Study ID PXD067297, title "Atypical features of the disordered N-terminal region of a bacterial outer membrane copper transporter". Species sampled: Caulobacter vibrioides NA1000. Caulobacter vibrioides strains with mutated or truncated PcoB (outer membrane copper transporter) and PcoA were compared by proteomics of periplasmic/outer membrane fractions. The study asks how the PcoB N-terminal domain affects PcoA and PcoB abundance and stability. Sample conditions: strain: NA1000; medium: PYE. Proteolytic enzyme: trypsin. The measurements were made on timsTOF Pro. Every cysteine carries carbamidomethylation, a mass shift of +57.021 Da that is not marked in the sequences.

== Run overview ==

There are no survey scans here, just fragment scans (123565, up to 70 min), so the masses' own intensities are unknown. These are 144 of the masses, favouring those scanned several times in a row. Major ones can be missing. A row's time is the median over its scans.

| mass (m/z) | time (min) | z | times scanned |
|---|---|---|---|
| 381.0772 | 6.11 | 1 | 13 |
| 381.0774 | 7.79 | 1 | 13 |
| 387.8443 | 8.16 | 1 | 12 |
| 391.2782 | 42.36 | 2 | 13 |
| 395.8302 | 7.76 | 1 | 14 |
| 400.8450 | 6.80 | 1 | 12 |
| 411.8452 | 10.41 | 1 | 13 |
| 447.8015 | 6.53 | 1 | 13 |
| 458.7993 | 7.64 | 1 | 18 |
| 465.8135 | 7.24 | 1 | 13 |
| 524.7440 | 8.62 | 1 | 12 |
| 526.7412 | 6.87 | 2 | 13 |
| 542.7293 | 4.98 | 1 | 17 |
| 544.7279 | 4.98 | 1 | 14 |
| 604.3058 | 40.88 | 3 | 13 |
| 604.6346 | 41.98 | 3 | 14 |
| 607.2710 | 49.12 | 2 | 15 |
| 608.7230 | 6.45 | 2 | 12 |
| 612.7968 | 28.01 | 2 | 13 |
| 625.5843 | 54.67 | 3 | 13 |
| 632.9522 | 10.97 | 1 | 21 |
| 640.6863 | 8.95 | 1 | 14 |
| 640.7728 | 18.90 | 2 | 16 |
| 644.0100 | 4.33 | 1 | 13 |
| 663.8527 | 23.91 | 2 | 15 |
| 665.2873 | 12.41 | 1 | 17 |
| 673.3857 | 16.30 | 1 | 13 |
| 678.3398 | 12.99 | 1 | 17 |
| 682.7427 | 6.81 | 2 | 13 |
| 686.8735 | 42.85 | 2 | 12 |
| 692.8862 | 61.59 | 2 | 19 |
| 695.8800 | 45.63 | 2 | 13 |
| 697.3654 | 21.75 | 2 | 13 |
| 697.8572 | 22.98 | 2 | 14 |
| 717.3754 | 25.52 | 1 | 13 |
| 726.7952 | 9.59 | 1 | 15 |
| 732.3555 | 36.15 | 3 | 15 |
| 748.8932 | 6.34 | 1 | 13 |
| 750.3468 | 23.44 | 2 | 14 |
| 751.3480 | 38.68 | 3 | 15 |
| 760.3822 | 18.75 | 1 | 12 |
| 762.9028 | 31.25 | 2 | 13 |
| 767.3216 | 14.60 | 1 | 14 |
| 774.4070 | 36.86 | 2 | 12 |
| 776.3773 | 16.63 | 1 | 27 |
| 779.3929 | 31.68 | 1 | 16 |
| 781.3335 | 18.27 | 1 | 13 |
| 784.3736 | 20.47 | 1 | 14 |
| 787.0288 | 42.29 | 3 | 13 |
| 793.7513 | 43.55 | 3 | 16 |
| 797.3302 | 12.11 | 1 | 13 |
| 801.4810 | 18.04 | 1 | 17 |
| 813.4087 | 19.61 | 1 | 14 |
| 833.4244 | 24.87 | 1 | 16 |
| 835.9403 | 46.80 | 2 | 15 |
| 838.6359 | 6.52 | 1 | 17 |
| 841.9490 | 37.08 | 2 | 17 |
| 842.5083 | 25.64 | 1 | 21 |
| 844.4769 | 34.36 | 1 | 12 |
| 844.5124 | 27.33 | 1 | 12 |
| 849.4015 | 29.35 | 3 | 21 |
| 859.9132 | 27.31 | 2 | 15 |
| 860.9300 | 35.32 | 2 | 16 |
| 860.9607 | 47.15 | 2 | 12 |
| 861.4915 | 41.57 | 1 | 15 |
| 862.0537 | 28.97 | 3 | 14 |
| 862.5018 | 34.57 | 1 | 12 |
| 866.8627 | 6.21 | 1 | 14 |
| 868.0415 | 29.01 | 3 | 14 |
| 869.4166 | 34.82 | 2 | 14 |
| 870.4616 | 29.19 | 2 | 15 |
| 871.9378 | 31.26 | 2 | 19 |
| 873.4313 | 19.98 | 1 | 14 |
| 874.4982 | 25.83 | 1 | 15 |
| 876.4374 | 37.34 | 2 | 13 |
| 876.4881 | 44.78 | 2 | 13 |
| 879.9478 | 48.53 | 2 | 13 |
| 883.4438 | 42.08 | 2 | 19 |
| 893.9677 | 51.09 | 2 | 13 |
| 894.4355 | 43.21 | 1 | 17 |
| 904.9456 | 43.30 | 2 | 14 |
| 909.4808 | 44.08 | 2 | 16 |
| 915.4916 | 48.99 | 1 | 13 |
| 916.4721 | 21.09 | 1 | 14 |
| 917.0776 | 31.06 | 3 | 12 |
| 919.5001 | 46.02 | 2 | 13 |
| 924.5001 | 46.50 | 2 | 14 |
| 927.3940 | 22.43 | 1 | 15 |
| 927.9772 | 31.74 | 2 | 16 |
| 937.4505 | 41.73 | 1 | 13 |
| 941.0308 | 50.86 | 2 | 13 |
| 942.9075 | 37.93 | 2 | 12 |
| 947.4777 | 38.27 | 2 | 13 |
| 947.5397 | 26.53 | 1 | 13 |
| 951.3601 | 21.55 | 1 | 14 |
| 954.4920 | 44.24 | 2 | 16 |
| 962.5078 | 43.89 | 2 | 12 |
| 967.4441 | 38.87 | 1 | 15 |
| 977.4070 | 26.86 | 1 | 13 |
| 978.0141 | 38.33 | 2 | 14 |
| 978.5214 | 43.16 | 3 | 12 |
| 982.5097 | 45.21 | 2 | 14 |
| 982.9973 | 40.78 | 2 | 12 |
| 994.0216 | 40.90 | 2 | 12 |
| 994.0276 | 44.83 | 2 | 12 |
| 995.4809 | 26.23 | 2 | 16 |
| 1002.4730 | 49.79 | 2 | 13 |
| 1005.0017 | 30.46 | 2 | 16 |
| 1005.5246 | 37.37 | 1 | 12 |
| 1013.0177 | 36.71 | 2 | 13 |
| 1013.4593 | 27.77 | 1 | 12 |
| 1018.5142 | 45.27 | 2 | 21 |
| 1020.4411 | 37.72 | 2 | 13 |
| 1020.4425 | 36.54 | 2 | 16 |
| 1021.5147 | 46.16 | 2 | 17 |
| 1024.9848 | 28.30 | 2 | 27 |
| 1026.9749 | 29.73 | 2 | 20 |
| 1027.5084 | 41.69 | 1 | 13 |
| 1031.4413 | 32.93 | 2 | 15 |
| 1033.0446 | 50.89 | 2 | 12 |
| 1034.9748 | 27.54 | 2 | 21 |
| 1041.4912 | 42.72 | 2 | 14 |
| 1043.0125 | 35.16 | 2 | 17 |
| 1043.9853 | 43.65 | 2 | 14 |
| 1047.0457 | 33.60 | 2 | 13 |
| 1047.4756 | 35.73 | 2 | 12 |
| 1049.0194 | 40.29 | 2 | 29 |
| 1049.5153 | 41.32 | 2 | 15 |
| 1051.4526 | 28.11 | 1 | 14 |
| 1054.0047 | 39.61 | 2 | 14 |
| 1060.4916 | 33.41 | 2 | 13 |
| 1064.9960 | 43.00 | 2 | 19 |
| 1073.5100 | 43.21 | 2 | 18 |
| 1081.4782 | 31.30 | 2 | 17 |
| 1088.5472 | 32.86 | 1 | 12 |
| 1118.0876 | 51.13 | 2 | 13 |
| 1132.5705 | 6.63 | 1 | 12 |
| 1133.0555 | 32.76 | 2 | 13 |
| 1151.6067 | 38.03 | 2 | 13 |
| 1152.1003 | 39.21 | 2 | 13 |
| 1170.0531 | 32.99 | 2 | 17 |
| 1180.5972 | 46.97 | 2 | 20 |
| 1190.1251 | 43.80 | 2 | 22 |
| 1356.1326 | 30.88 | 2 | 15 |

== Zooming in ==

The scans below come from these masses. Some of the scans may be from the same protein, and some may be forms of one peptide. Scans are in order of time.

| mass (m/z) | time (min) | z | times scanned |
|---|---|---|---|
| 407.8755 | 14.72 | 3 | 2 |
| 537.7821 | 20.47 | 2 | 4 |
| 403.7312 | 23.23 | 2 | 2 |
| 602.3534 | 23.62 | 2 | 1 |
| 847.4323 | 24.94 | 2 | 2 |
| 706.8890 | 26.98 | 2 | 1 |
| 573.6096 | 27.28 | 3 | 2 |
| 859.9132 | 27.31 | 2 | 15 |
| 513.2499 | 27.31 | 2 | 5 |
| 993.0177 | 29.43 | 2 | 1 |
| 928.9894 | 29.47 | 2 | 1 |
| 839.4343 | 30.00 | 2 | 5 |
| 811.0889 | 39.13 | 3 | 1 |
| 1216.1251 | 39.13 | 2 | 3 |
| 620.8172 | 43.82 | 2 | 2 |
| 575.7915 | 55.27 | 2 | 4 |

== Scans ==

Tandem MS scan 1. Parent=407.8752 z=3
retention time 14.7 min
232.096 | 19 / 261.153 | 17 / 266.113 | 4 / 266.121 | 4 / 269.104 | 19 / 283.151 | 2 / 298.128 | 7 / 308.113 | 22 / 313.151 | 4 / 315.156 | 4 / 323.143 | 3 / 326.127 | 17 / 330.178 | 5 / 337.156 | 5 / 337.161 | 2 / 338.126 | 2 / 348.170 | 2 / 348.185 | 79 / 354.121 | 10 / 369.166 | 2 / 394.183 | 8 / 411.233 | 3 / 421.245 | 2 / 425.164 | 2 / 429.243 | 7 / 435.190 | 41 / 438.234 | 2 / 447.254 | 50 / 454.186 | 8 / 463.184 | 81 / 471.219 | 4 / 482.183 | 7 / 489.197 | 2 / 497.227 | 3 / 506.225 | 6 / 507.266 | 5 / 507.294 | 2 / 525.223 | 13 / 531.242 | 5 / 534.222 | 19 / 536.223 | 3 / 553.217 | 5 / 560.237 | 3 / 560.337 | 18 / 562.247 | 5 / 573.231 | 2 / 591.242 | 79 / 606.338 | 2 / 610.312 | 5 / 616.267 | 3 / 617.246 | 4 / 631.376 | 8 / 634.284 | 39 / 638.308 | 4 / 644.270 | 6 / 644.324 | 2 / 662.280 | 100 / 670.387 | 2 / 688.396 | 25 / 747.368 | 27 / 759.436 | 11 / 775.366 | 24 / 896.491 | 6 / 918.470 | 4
Candidates, best first:
- HMGHAGAIVSGGK	99%
From: Succinate--CoA ligase [ADP-forming] subunit alpha (sucD, A0A0H3C3C4)
Peaks accounted for:
* 662.280 = b7
* 463.184 = b4
* 348.185 = y4
* 591.242 = b6
* 447.254 = y5
* 435.190 = a4
* 634.284 = a7
* 747.368 = a8
* 688.396 = y8
* 775.366 = b8
* 308.113 = b3-H2O
* 232.096 = b4++
* 269.104 = b2
* 534.222 = b5
* 560.337 = y6
* 326.127 = b3
* 261.153 = y3
* 759.436 = y9
* 631.376 = y7
* 298.128 = a3
* 429.243 = y5-H2O
* 506.225 = a5
* 644.270 = b7-H2O
* 896.491 = y10
* 330.178 = y4-H2O
* 323.143 = int. GHAG
* 337.161 = int. HAGA
* 573.231 = b6-H2O
* 670.387 = y8-H2O

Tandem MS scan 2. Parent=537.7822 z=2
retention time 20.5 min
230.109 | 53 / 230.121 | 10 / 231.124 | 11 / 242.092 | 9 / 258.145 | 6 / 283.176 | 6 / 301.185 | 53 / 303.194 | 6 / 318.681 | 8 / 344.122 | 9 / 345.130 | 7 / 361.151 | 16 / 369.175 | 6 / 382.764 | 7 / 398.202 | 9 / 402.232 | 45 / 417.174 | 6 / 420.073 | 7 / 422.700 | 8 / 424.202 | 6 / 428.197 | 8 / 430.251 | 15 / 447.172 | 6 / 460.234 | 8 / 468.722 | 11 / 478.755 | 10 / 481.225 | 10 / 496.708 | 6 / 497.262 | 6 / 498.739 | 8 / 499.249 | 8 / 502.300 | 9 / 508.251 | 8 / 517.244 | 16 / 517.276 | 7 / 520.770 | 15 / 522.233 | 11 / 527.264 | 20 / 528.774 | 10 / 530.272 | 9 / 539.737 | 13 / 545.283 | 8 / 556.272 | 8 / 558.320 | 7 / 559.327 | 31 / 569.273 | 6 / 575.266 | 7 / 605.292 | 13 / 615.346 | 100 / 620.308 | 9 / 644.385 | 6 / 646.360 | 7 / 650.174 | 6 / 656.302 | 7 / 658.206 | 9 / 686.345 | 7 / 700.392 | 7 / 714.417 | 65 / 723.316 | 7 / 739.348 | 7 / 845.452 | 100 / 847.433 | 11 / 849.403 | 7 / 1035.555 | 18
Candidates, best first:
- TQMVGGVTPGK	99%
From: Succinate--CoA ligase [ADP-forming] subunit alpha (sucD, A0A0H3C3C4)
Peaks accounted for:
* 845.452 = y9
* 615.346 = y7
* 714.417 = y8
* 230.109 = b2
* 301.185 = y3
* 402.232 = y4
* 361.151 = b3
* 517.244 = b5
* 528.774 = prec-H2O++
* 344.122 = b3-NH3
* 656.302 = b7-NH3
* 558.320 = y6
* 283.176 = y3-H2O
* 258.145 = int. GVT

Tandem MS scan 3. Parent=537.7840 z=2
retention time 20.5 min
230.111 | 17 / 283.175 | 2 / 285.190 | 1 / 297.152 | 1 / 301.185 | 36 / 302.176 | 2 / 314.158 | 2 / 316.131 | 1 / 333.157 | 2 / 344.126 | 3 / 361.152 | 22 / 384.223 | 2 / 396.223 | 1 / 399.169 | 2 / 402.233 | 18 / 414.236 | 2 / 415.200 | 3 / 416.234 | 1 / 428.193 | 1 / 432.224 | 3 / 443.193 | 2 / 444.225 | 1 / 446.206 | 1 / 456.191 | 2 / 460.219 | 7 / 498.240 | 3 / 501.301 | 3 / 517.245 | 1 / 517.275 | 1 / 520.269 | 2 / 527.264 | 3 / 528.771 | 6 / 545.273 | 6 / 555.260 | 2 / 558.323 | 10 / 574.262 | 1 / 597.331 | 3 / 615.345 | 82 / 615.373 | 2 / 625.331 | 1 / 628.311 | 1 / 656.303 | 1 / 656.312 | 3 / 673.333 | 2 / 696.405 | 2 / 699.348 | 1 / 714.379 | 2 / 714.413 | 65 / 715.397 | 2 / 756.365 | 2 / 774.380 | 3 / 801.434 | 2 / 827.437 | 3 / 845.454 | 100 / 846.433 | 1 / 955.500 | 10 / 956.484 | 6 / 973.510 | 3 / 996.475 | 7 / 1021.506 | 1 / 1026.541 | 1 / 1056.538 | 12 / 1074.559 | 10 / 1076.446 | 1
The same precursor as scan 2 and at about the same time. The peaks in common include that scan's b3, b5, y3, y4, y6, y7, y8 and y9.
Candidates, best first:
- TQMVGGVTPGK	99%
From: Succinate--CoA ligase [ADP-forming] subunit alpha (sucD, A0A0H3C3C4)
Peaks accounted for:
* 845.454 = y9
* 615.345 = y7
* 714.413 = y8
* 301.185 = y3
* 361.152 = b3
* 402.233 = y4
* 230.111 = b2
* 955.500 = y10-H2O
* 1074.559 = prec
* 558.323 = y6
* 460.219 = b4
* 956.484 = y10-NH3
* 528.771 = prec-H2O++
* 973.510 = y10
* 432.224 = a4
* 774.380 = b8
* 597.331 = y7-H2O
* 827.437 = y9-H2O
* 501.301 = y5
* 344.126 = b3-NH3
* 283.175 = y3-H2O
* 756.365 = b8-H2O
* 443.193 = b4-NH3
* 673.333 = b7
* 696.405 = y8-H2O
* 384.223 = y4-H2O
* 333.157 = a3
* 656.303 = b7-NH3
* 517.245 = b5
* 574.262 = b6

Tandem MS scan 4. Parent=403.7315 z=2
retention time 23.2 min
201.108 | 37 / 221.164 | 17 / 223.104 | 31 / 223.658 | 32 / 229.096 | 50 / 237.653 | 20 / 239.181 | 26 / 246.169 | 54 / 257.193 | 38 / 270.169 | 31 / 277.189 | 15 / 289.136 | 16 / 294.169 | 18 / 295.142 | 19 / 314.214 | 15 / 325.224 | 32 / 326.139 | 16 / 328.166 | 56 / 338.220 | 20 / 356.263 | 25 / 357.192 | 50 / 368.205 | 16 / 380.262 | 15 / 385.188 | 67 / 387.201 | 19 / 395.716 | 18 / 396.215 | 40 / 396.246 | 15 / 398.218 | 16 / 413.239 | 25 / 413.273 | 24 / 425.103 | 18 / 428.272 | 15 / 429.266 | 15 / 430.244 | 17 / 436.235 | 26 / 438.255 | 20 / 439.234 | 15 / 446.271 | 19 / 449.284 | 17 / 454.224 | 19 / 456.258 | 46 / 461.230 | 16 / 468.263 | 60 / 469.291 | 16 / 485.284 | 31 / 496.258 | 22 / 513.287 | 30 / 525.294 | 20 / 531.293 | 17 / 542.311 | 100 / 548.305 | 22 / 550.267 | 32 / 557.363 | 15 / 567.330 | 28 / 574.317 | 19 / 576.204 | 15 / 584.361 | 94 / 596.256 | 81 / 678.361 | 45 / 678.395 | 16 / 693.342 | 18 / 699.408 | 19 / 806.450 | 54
Candidates, best first:
- KKPMVGF	90%
From: Succinate--CoA ligase [ADP-forming] subunit alpha (sucD, A0A0H3C3C4)
Peaks accounted for:
* 584.361 = b5
* 468.263 = b4-NH3
* 806.450 = prec
* 678.361 = y6
* 257.193 = b2
* 550.267 = y5
* 223.104 = y2
* 485.284 = b4
* 567.330 = b5-NH3
* 239.181 = b2-H2O

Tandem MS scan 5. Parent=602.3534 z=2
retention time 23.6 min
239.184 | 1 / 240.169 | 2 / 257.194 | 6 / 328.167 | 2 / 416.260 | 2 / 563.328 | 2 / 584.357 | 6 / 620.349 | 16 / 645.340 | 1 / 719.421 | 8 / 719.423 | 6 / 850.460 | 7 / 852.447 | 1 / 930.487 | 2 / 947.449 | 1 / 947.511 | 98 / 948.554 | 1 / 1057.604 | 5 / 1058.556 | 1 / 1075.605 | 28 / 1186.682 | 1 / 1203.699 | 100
Relative to scan 4, this peptide measures about 397.24 Da heavier. Shared peaks include that scan's b2 and b5. Moved by the same mass: scan 4's y2 to 620.349 (y6 here), y5 to 947.511 (y9 here), y6 to 1075.605 (y10 here).
Candidates, best first:
- KKPMVGFIAGR	99%
From: Succinate--CoA ligase [ADP-forming] subunit alpha (sucD, A0A0H3C3C4)
Peaks accounted for:
* 1203.699 = prec
* 947.511 = y9
* 1075.605 = y10
* 620.349 = y6
* 719.421 = y7
* 850.460 = y8
* 584.357 = b5
* 257.194 = b2
* 416.260 = y4
* 563.328 = y5
* 240.169 = b2-NH3
* 930.487 = y9-NH3
* 328.167 = int. PMV
* 645.340 = int. PMVGFI
* 239.184 = b2-H2O

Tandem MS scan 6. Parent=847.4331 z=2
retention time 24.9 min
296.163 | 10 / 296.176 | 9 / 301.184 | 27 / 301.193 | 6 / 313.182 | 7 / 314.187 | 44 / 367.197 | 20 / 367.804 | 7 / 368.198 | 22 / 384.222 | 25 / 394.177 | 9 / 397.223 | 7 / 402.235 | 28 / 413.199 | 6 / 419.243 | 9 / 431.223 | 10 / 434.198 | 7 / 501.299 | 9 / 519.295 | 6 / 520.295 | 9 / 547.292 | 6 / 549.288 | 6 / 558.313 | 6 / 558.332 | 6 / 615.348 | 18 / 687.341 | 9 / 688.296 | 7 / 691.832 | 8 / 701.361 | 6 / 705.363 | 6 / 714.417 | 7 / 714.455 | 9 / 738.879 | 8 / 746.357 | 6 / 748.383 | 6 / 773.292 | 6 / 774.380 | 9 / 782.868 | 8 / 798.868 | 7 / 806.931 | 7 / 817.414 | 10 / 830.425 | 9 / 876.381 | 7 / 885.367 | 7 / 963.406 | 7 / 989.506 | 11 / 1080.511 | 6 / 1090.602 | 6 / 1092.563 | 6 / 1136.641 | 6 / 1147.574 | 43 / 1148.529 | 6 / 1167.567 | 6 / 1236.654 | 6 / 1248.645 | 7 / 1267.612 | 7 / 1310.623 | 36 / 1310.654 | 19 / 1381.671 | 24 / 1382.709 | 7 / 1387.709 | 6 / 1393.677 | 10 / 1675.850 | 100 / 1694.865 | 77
Against scan 3, this peptide measures about 619.30 Da heavier. Shared peaks include that scan's y3, y4, y5, y6, y7 and y8. Shifted by that mass: scan 3's b8 to 1393.677 (b14 here).
Candidates, best first:
- QAIAYGTQM[+15.9949]VGGVTPGK	99%
From: Succinate--CoA ligase [ADP-forming] subunit alpha (sucD, A0A0H3C3C4)
Peaks accounted for:
* 1147.574 = y12
* 402.235 = y4
* 301.184 = y3
* 384.222 = b4
* 1381.671 = y14
* 367.197 = b4-NH3
* 1310.654 = y13
* 615.348 = y7
* 989.506 = y10
* 431.223 = y9++
* 1393.677 = b14
* 296.163 = b3-NH3
* 501.299 = y5
* 687.341 = b7-H2O
* 738.879 = y15-H2O++
* 714.417 = y8
* 963.406 = b9-NH3
* 313.182 = b3
* 705.363 = b7
* 547.292 = b5
* 519.295 = a5
* 558.332 = y6

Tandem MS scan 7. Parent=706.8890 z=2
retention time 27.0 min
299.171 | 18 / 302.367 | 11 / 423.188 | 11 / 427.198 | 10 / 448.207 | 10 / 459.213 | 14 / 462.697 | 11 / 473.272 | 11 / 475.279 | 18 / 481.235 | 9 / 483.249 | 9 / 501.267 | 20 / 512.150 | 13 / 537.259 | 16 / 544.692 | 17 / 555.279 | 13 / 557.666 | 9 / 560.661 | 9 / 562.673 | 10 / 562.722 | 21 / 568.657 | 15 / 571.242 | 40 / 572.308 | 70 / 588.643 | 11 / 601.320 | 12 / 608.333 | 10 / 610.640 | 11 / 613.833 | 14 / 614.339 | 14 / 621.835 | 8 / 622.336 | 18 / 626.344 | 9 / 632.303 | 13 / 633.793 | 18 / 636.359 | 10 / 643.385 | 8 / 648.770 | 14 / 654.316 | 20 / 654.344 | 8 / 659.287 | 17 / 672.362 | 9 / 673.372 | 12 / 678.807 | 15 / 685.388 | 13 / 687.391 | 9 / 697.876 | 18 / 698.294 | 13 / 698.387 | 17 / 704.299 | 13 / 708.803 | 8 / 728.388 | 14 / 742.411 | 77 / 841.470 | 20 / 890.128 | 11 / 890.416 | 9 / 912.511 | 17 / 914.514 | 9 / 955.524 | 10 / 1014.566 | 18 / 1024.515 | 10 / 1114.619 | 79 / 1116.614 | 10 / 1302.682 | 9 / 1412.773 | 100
Candidates, best first:
- LGQTTAVGIGGDPVK	99%
From: Succinate--CoA ligase [ADP-forming] subunit alpha (sucD, A0A0H3C3C4)
Peaks accounted for:
* 1412.773 = prec
* 1114.619 = y12
* 742.411 = y8
* 572.308 = b6
* 501.267 = b5
* 841.470 = b9
* 697.876 = prec-H2O++
* 299.171 = b3
* 698.387 = prec-NH3++
* 912.511 = y10
* 728.388 = b8
* 685.388 = y7
* 555.279 = b6-NH3
* 473.272 = a5
* 955.524 = b11
* 483.249 = b5-H2O
* 654.344 = b7-NH3
* 621.835 = y13++

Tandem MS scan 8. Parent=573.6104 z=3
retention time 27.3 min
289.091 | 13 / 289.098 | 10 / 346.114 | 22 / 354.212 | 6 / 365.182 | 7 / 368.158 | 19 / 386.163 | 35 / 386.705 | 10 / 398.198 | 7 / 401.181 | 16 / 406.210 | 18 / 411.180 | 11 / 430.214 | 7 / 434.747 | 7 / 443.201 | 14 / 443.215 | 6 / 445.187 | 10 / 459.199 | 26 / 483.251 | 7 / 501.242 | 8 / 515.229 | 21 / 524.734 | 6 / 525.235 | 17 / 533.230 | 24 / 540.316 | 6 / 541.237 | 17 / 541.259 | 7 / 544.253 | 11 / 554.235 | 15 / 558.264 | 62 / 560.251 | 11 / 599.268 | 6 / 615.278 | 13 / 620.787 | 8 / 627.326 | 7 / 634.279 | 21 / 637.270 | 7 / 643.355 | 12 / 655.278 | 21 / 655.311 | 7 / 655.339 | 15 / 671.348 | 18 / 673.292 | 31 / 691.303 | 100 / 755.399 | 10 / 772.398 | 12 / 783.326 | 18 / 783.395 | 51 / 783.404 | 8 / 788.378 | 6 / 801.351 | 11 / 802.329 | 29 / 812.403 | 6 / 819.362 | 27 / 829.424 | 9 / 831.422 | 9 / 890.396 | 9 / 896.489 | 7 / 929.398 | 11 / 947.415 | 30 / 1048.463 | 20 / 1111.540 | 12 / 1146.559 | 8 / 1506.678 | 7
Candidates, best first:
- VICQGITGAQGTFHTE	99%
From: Succinate--CoA ligase [ADP-forming] subunit alpha (sucD, A0A0H3C3C4)
Peaks accounted for:
* 691.303 = y6
* 558.264 = b5
* 386.163 = y3
* 673.292 = y6-H2O
* 947.415 = y9
* 802.329 = y7-NH3
* 819.362 = y7
* 459.199 = int. ICQG
* 533.230 = y4
* 346.114 = int. CQG
* 515.229 = y4-H2O
* 634.279 = y5
* 1048.463 = y10
* 368.158 = y3-H2O
* 671.348 = b6
* 541.237 = b5-NH3
* 401.181 = y7-H2O++
* 443.201 = int. GTFH
* 643.355 = a6
* 772.398 = b7
* 929.398 = y9-H2O
* 801.351 = y7-H2O
* 829.424 = b8
* 890.396 = y8
* 501.242 = b4
* 1506.678 = y14
* 812.403 = b8-NH3
* 524.734 = y10++

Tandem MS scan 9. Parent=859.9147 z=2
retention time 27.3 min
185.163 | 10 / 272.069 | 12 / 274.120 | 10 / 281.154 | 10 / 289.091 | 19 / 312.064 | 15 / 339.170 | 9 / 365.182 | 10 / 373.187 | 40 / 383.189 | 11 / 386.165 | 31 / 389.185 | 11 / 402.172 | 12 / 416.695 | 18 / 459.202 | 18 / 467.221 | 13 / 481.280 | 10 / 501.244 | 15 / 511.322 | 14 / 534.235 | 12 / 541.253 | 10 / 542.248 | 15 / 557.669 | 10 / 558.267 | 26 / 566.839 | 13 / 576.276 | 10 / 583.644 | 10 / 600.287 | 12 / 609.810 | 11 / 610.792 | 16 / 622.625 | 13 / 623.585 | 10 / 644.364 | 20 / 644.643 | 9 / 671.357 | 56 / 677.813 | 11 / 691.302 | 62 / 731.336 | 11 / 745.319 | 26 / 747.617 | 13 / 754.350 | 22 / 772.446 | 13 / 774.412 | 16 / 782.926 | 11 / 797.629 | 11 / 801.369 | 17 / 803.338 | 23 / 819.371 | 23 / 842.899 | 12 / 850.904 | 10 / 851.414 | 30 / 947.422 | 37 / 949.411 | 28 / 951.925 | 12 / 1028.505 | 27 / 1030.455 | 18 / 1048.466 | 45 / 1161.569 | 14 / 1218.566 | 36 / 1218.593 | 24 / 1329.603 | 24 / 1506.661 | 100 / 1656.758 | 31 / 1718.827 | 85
Same neutral mass as scan 8, at another charge and at about the same time. The peaks in common include scan 8's b5, b6, y3, y6, y7, y9, y10 and y14.
Candidates, best first:
- VICQGITGAQGTFHTE	99%
From: Succinate--CoA ligase [ADP-forming] subunit alpha (sucD, A0A0H3C3C4)
Peaks accounted for:
* 1506.661 = y14
* 691.302 = y6
* 671.357 = b6
* 1048.466 = y10
* 373.187 = b3
* 947.422 = y9
* 1218.566 = y12
* 386.165 = y3
* 851.414 = prec-NH3++
* 1028.505 = b10
* 745.319 = y14-NH3++
* 558.267 = b5
* 1329.603 = y13-NH3
* 819.371 = y7
* 459.202 = int. ICQG
* 1030.455 = y10-H2O
* 801.369 = y15-H2O++
* 501.244 = b4
* 1161.569 = y11
* 850.904 = prec-H2O++
* 185.163 = a2
* 274.120 = int. IC
* 541.253 = b5-NH3

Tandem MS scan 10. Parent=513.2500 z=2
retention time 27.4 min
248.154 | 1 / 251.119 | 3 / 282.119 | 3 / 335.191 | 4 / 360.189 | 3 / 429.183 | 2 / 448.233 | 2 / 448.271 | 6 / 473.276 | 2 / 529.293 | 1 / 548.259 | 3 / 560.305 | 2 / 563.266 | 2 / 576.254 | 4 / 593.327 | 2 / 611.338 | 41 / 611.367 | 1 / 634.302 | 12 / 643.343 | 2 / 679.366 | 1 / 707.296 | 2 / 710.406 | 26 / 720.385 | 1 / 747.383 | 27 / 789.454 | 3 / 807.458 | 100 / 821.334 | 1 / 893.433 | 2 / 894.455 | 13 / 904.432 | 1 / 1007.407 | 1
Candidates, best first:
- MFLADEATK	99%
From: Succinate--CoA ligase [ADP-forming] subunit alpha (sucD, A0A0H3C3C4)
Peaks accounted for:
* 747.383 = y7
* 894.455 = y8
* 634.302 = y6
* 251.119 = a2
* 563.266 = y5
* 707.296 = b6
* 448.233 = y4

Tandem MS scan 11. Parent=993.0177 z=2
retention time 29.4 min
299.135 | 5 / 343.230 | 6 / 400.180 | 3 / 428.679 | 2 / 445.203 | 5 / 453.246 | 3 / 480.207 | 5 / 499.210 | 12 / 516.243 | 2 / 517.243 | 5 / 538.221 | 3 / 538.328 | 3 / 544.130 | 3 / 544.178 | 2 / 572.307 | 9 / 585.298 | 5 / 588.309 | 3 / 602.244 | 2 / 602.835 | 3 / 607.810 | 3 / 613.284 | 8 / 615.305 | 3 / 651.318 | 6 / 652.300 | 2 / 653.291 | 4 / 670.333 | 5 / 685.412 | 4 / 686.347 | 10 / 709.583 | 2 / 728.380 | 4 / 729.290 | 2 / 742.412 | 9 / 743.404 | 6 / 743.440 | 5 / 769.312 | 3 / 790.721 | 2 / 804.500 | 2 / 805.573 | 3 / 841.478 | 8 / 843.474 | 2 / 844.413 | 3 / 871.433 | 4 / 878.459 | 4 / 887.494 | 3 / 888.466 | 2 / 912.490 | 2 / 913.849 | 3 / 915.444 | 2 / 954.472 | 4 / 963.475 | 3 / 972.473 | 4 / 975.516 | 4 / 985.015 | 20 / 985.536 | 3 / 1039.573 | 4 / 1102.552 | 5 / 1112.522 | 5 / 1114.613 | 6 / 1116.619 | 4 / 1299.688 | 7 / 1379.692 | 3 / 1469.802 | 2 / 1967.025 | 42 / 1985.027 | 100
Compared with scan 7, the neutral mass is about 572.26 Da heavier. Shared peaks include scan 7's y8 and y12. Moved by the same mass: scan 7's b3 to 871.433 (b9 here).
Candidates, best first:
- QTTNAGLGQTTAVGIGGDPVK	99%
From: Succinate--CoA ligase [ADP-forming] subunit alpha (sucD, A0A0H3C3C4)
Peaks accounted for:
* 1985.027 = prec
* 499.210 = b5-NH3
* 686.347 = b7
* 742.412 = y8
* 572.307 = y6
* 841.478 = y9
* 1299.688 = y14
* 1114.613 = y12
* 343.230 = y3
* 445.203 = b4
* 972.473 = b10
* 878.459 = y19++
* 871.433 = b9
* 954.472 = b10-H2O
* 516.243 = b5
* 1469.802 = y16

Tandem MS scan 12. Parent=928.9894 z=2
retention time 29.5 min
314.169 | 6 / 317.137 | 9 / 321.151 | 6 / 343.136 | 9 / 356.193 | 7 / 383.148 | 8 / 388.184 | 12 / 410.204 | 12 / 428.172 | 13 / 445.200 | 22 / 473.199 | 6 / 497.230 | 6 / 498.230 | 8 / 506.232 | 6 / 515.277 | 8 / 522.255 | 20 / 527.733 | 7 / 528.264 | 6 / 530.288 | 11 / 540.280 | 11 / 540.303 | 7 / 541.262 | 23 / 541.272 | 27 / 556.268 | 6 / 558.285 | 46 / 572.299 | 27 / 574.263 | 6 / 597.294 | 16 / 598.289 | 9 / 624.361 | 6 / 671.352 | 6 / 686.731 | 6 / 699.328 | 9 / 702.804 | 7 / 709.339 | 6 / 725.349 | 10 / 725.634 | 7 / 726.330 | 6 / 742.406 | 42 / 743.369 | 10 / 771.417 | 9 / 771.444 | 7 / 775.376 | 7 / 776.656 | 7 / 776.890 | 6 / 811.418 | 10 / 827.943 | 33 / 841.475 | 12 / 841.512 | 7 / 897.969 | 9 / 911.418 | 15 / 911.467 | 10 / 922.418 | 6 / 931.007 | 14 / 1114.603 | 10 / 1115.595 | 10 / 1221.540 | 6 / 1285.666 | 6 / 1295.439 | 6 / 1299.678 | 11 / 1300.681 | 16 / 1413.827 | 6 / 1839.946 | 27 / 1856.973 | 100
Relative to scan 11, this peptide measures about 128.06 Da lighter. Recurring here: scan 11's y6, y8, y9, y12 and y14. Shifted by that mass: that scan's b5 to 388.184 (b4 here), b7 to 558.285 (b6 here), b9 to 743.369 (b8 here).
Candidates, best first:
- TTNAGLGQTTAVGIGGDPVK	90%
From: Succinate--CoA ligase [ADP-forming] subunit alpha (sucD, A0A0H3C3C4)
Peaks accounted for:
* 558.285 = b6
* 742.406 = y8
* 827.943 = y18++
* 572.299 = y6
* 541.262 = b6-NH3
* 445.200 = b5
* 1300.681 = y14 iso1
* 597.294 = b7-H2O
* 428.172 = b5-NH3
* 388.184 = b4
* 841.475 = y9
* 540.280 = b6-H2O
* 530.288 = a6
* 1299.678 = y14
* 743.369 = b8
* 1114.603 = y12
* 725.349 = b8-H2O
* 598.289 = b7-NH3
* 515.277 = y5
* 356.193 = int. NAGL
* 726.330 = b8-NH3
* 1285.666 = b14

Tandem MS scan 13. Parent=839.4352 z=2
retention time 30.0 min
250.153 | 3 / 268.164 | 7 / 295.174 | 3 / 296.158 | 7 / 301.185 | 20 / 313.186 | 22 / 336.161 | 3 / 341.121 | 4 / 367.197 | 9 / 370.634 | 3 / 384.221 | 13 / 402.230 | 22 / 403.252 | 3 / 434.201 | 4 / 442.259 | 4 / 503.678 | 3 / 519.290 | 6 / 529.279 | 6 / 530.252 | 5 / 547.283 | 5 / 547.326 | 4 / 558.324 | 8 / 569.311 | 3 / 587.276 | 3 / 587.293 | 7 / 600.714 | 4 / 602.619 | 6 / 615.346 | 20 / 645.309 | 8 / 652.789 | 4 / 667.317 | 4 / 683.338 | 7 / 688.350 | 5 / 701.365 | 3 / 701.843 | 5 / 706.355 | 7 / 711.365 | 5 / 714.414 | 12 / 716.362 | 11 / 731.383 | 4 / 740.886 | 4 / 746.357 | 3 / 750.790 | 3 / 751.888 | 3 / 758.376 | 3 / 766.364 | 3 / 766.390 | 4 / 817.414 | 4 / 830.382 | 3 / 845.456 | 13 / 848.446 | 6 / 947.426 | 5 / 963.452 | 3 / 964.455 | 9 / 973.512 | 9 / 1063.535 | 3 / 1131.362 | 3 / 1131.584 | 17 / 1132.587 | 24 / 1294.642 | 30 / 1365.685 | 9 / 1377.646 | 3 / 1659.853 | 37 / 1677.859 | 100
Relative to scan 6, the neutral mass is about 16.00 Da lighter. The peaks in common include that scan's b3, b4, b5, y3, y4, y6, y7 and y8. Moved by the same mass: that scan's y10 to 973.512, y12 to 1131.584, y13 to 1294.642, y14 to 1365.685.
Candidates, best first:
- QAIAYGTQMVGGVTPGK	99%
From: Succinate--CoA ligase [ADP-forming] subunit alpha (sucD, A0A0H3C3C4)
Peaks accounted for:
* 1677.859 = prec
* 1294.642 = y13
* 1132.587 = y12 iso1
* 402.230 = y4
* 313.186 = b3
* 301.185 = y3
* 615.346 = y7
* 1131.584 = y12
* 845.456 = y9
* 384.221 = b4
* 714.414 = y8
* 964.455 = b9
* 367.197 = b4-NH3
* 973.512 = y10
* 1365.685 = y14
* 558.324 = y6
* 296.158 = b3-NH3
* 683.338 = y14++
* 519.290 = a5
* 529.279 = b5-H2O
* 530.252 = b5-NH3
* 947.426 = b9-NH3
* 547.283 = b5
* 731.383 = y15-NH3++
* 766.390 = y16-H2O++
* 587.276 = b6-NH3
* 295.174 = b3-H2O
* 1063.535 = b10

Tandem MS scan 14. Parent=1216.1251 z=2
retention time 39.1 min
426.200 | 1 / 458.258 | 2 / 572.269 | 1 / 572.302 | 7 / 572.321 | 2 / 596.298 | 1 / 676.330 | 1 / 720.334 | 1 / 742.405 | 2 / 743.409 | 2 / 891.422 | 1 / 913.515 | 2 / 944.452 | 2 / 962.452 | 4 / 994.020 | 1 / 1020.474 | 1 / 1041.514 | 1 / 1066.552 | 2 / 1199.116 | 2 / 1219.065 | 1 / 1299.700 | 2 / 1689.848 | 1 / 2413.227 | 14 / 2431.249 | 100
Relative to scan 11, the neutral mass is about 446.21 Da heavier. The peaks in common include scan 11's y6, y8 and y14. Shifted by that mass: that scan's b4 to 891.422 (b8 here), b5 to 962.452 (b9 here).
Candidates, best first:
- EAVFQTTNAGLGQTTAVGIGGDPVK	90%
From: Succinate--CoA ligase [ADP-forming] subunit alpha (sucD, A0A0H3C3C4)
Peaks accounted for:
* 2431.249 = prec
* 572.302 = y6
* 962.452 = b9
* 742.405 = y8
* 1066.552 = y22++
* 458.258 = y4
* 1299.700 = y14
* 944.452 = b9-H2O
* 891.422 = b8
* 1689.848 = b17
* 676.330 = b6

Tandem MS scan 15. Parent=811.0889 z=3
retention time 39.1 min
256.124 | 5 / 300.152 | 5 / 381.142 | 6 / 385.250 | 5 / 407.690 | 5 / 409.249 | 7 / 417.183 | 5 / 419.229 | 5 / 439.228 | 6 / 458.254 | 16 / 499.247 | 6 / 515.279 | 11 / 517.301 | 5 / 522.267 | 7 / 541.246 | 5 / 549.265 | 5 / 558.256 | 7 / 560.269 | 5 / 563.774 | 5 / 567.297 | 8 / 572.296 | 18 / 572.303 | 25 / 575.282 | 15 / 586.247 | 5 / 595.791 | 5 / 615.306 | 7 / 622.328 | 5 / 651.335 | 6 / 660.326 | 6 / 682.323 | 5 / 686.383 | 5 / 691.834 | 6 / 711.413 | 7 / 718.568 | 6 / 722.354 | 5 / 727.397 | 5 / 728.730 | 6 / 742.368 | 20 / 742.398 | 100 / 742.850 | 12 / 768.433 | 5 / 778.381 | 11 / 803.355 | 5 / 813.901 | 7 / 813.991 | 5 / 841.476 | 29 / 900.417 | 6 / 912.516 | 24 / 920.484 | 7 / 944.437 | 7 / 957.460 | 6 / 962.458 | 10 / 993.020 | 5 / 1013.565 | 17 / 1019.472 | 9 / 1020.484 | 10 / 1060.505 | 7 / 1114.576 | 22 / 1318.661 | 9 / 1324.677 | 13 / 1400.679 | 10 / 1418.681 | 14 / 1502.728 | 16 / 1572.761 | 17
The same neutral mass as scan 14, in a different charge state and at about the same time. Recurring here: that scan's b9, y4, y6 and y8.
Candidates, best first:
- EAVFQTTNAGLGQTTAVGIGGDPVK	99%
From: Succinate--CoA ligase [ADP-forming] subunit alpha (sucD, A0A0H3C3C4)
Peaks accounted for:
* 742.398 = y8
* 841.476 = y9
* 572.303 = y6
* 912.516 = y10
* 1013.565 = y11
* 1572.761 = b16-H2O
* 458.254 = y4
* 1502.728 = b15-NH3
* 575.282 = b5
* 1418.681 = b14
* 515.279 = y5
* 1020.484 = b10 iso1
* 962.458 = b9
* 1400.679 = b14-H2O
* 1019.472 = b10
* 944.437 = b9-H2O
* 920.484 = y20-NH3++
* 558.256 = b5-NH3
* 993.020 = y21++
* 300.152 = b3

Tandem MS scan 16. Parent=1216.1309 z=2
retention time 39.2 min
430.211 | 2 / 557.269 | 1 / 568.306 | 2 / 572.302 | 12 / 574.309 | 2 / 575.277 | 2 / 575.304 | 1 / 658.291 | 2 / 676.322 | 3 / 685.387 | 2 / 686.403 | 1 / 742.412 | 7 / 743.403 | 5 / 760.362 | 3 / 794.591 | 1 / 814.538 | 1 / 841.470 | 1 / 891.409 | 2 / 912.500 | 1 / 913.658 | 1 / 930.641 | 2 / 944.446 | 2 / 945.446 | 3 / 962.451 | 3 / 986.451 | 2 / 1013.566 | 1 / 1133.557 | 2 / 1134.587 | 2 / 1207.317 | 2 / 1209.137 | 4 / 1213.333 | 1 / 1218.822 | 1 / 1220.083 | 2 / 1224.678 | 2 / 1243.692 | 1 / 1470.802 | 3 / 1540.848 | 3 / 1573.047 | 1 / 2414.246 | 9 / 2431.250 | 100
Same neutral mass as scan 15, at another charge and at about the same time. The peaks in common include scan 15's b5, b9, y6, y8, y9, y10 and y11.
Candidates, best first:
- EAVFQTTNAGLGQTTAVGIGGDPVK	90%
From: Succinate--CoA ligase [ADP-forming] subunit alpha (sucD, A0A0H3C3C4)
Peaks accounted for:
* 572.302 = y6
* 742.412 = y8
* 962.451 = b9
* 945.446 = b9-NH3
* 1540.848 = y17
* 760.362 = b7-NH3
* 676.322 = b6
* 944.446 = b9-H2O
* 1224.678 = y13-H2O
* 891.409 = b8
* 575.277 = b5
* 685.387 = y7
* 841.470 = y9
* 557.269 = b5-H2O
* 1013.566 = y11
* 912.500 = y10

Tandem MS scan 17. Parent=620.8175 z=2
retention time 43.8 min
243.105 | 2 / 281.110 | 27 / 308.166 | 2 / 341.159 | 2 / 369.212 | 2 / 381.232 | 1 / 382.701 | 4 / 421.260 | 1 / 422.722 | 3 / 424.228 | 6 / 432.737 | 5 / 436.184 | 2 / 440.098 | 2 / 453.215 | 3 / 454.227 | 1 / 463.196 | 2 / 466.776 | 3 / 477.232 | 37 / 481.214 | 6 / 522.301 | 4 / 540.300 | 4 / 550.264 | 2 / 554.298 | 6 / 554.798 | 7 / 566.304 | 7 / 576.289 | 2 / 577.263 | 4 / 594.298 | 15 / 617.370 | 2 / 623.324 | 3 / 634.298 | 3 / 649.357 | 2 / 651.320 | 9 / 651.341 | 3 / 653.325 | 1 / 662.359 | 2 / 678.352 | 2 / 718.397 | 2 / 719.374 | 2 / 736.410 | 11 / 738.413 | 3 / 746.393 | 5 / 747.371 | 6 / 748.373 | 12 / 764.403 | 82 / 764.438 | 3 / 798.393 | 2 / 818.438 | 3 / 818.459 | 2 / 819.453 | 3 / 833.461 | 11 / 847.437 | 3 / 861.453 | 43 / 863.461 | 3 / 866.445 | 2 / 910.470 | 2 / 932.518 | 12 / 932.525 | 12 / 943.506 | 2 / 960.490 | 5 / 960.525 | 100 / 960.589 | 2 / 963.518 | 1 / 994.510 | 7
Candidates, best first:
- GGQTHIGLPVFD	99%
From: Succinate--CoA ligase [ADP-forming] subunit alpha (sucD, A0A0H3C3C4)
Peaks accounted for:
* 960.525 = b10
* 764.403 = b8
* 861.453 = b9
* 477.232 = y4
* 281.110 = y2
* 594.298 = b6
* 932.525 = a10
* 736.410 = a8
* 833.461 = a9
* 651.320 = b7
* 554.798 = y10-H2O++
* 566.304 = a6
* 554.298 = b11++
* 481.214 = b5
* 747.371 = b8-NH3
* 746.393 = b8-H2O
* 577.263 = b6-NH3
* 382.701 = b8++
* 422.722 = b9-NH3++
* 623.324 = a7
* 453.215 = a5
* 634.298 = b7-NH3
* 943.506 = b10-NH3
* 243.105 = b3
* 463.196 = b5-H2O
* 576.289 = b6-H2O

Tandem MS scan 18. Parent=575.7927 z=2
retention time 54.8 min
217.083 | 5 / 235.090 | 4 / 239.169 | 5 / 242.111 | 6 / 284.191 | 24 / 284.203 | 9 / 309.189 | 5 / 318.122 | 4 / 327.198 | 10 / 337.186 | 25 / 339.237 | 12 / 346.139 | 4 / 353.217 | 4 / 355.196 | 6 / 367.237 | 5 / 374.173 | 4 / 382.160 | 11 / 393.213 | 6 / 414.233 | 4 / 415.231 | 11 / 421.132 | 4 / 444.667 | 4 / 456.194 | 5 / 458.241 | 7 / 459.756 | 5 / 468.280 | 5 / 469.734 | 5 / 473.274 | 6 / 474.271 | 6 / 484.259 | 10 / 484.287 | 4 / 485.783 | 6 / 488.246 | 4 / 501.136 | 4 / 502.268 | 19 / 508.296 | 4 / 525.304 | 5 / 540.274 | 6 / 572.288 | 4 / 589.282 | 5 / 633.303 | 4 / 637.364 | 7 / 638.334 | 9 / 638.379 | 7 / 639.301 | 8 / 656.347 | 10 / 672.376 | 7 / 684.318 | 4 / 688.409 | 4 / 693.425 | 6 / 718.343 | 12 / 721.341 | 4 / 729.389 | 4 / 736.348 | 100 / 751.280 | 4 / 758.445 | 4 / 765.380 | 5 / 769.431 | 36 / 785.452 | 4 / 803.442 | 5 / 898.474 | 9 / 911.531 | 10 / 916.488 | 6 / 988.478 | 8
Candidates, best first:
- IGIMPGSIFSE	99%
From: Succinate--CoA ligase [ADP-forming] subunit alpha (sucD, A0A0H3C3C4)
Peaks accounted for:
* 736.348 = y7
* 769.431 = b8
* 284.191 = b3
* 502.268 = int. PGSIF
* 718.343 = y7-H2O
* 415.231 = b4
* 382.160 = y3
* 656.347 = b7
* 638.334 = b7-H2O
* 898.474 = b9-H2O
* 639.301 = y6
* 242.111 = int. PGS
* 916.488 = b9
* 355.196 = int. PGSI
* 217.083 = y2-H2O
* 235.090 = y2

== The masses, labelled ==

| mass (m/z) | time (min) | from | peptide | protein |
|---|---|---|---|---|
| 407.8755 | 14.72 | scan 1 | HMGHAGAIVSGGK | sucD |
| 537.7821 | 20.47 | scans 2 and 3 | TQMVGGVTPGK | sucD |
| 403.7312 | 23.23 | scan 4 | KKPMVGF | sucD |
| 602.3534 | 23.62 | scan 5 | KKPMVGFIAGR | sucD |
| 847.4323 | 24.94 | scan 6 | QAIAYGTQM[+15.9949]VGGVTPGK | sucD |
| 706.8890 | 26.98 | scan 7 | LGQTTAVGIGGDPVK | sucD |
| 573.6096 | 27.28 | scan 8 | VICQGITGAQGTFHTE | sucD |
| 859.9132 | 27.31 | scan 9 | VICQGITGAQGTFHTE | sucD |
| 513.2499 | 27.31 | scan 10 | MFLADEATK | sucD |
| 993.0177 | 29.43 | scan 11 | QTTNAGLGQTTAVGIGGDPVK | sucD |
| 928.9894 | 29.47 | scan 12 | TTNAGLGQTTAVGIGGDPVK | sucD |
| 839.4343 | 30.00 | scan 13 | QAIAYGTQMVGGVTPGK | sucD |
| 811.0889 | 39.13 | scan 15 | EAVFQTTNAGLGQTTAVGIGGDPVK | sucD |
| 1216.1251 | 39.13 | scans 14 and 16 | EAVFQTTNAGLGQTTAVGIGGDPVK | sucD |
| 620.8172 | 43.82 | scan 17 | GGQTHIGLPVFD | sucD |
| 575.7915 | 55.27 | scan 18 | IGIMPGSIFSE | sucD |

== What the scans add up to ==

- Scans 1, 2, 3, 4, 5, 6, 7, 8, 9, 10, 11, 12, 13, 14, 15, 16, 17 and 18: 13 peptides of Succinate--CoA ligase [ADP-forming] subunit alpha (sucD, A0A0H3C3C4). These scans cover residues 11-55, 135-145, 160-184, 194-202, 231-241 and 248-260 of its 294 residues.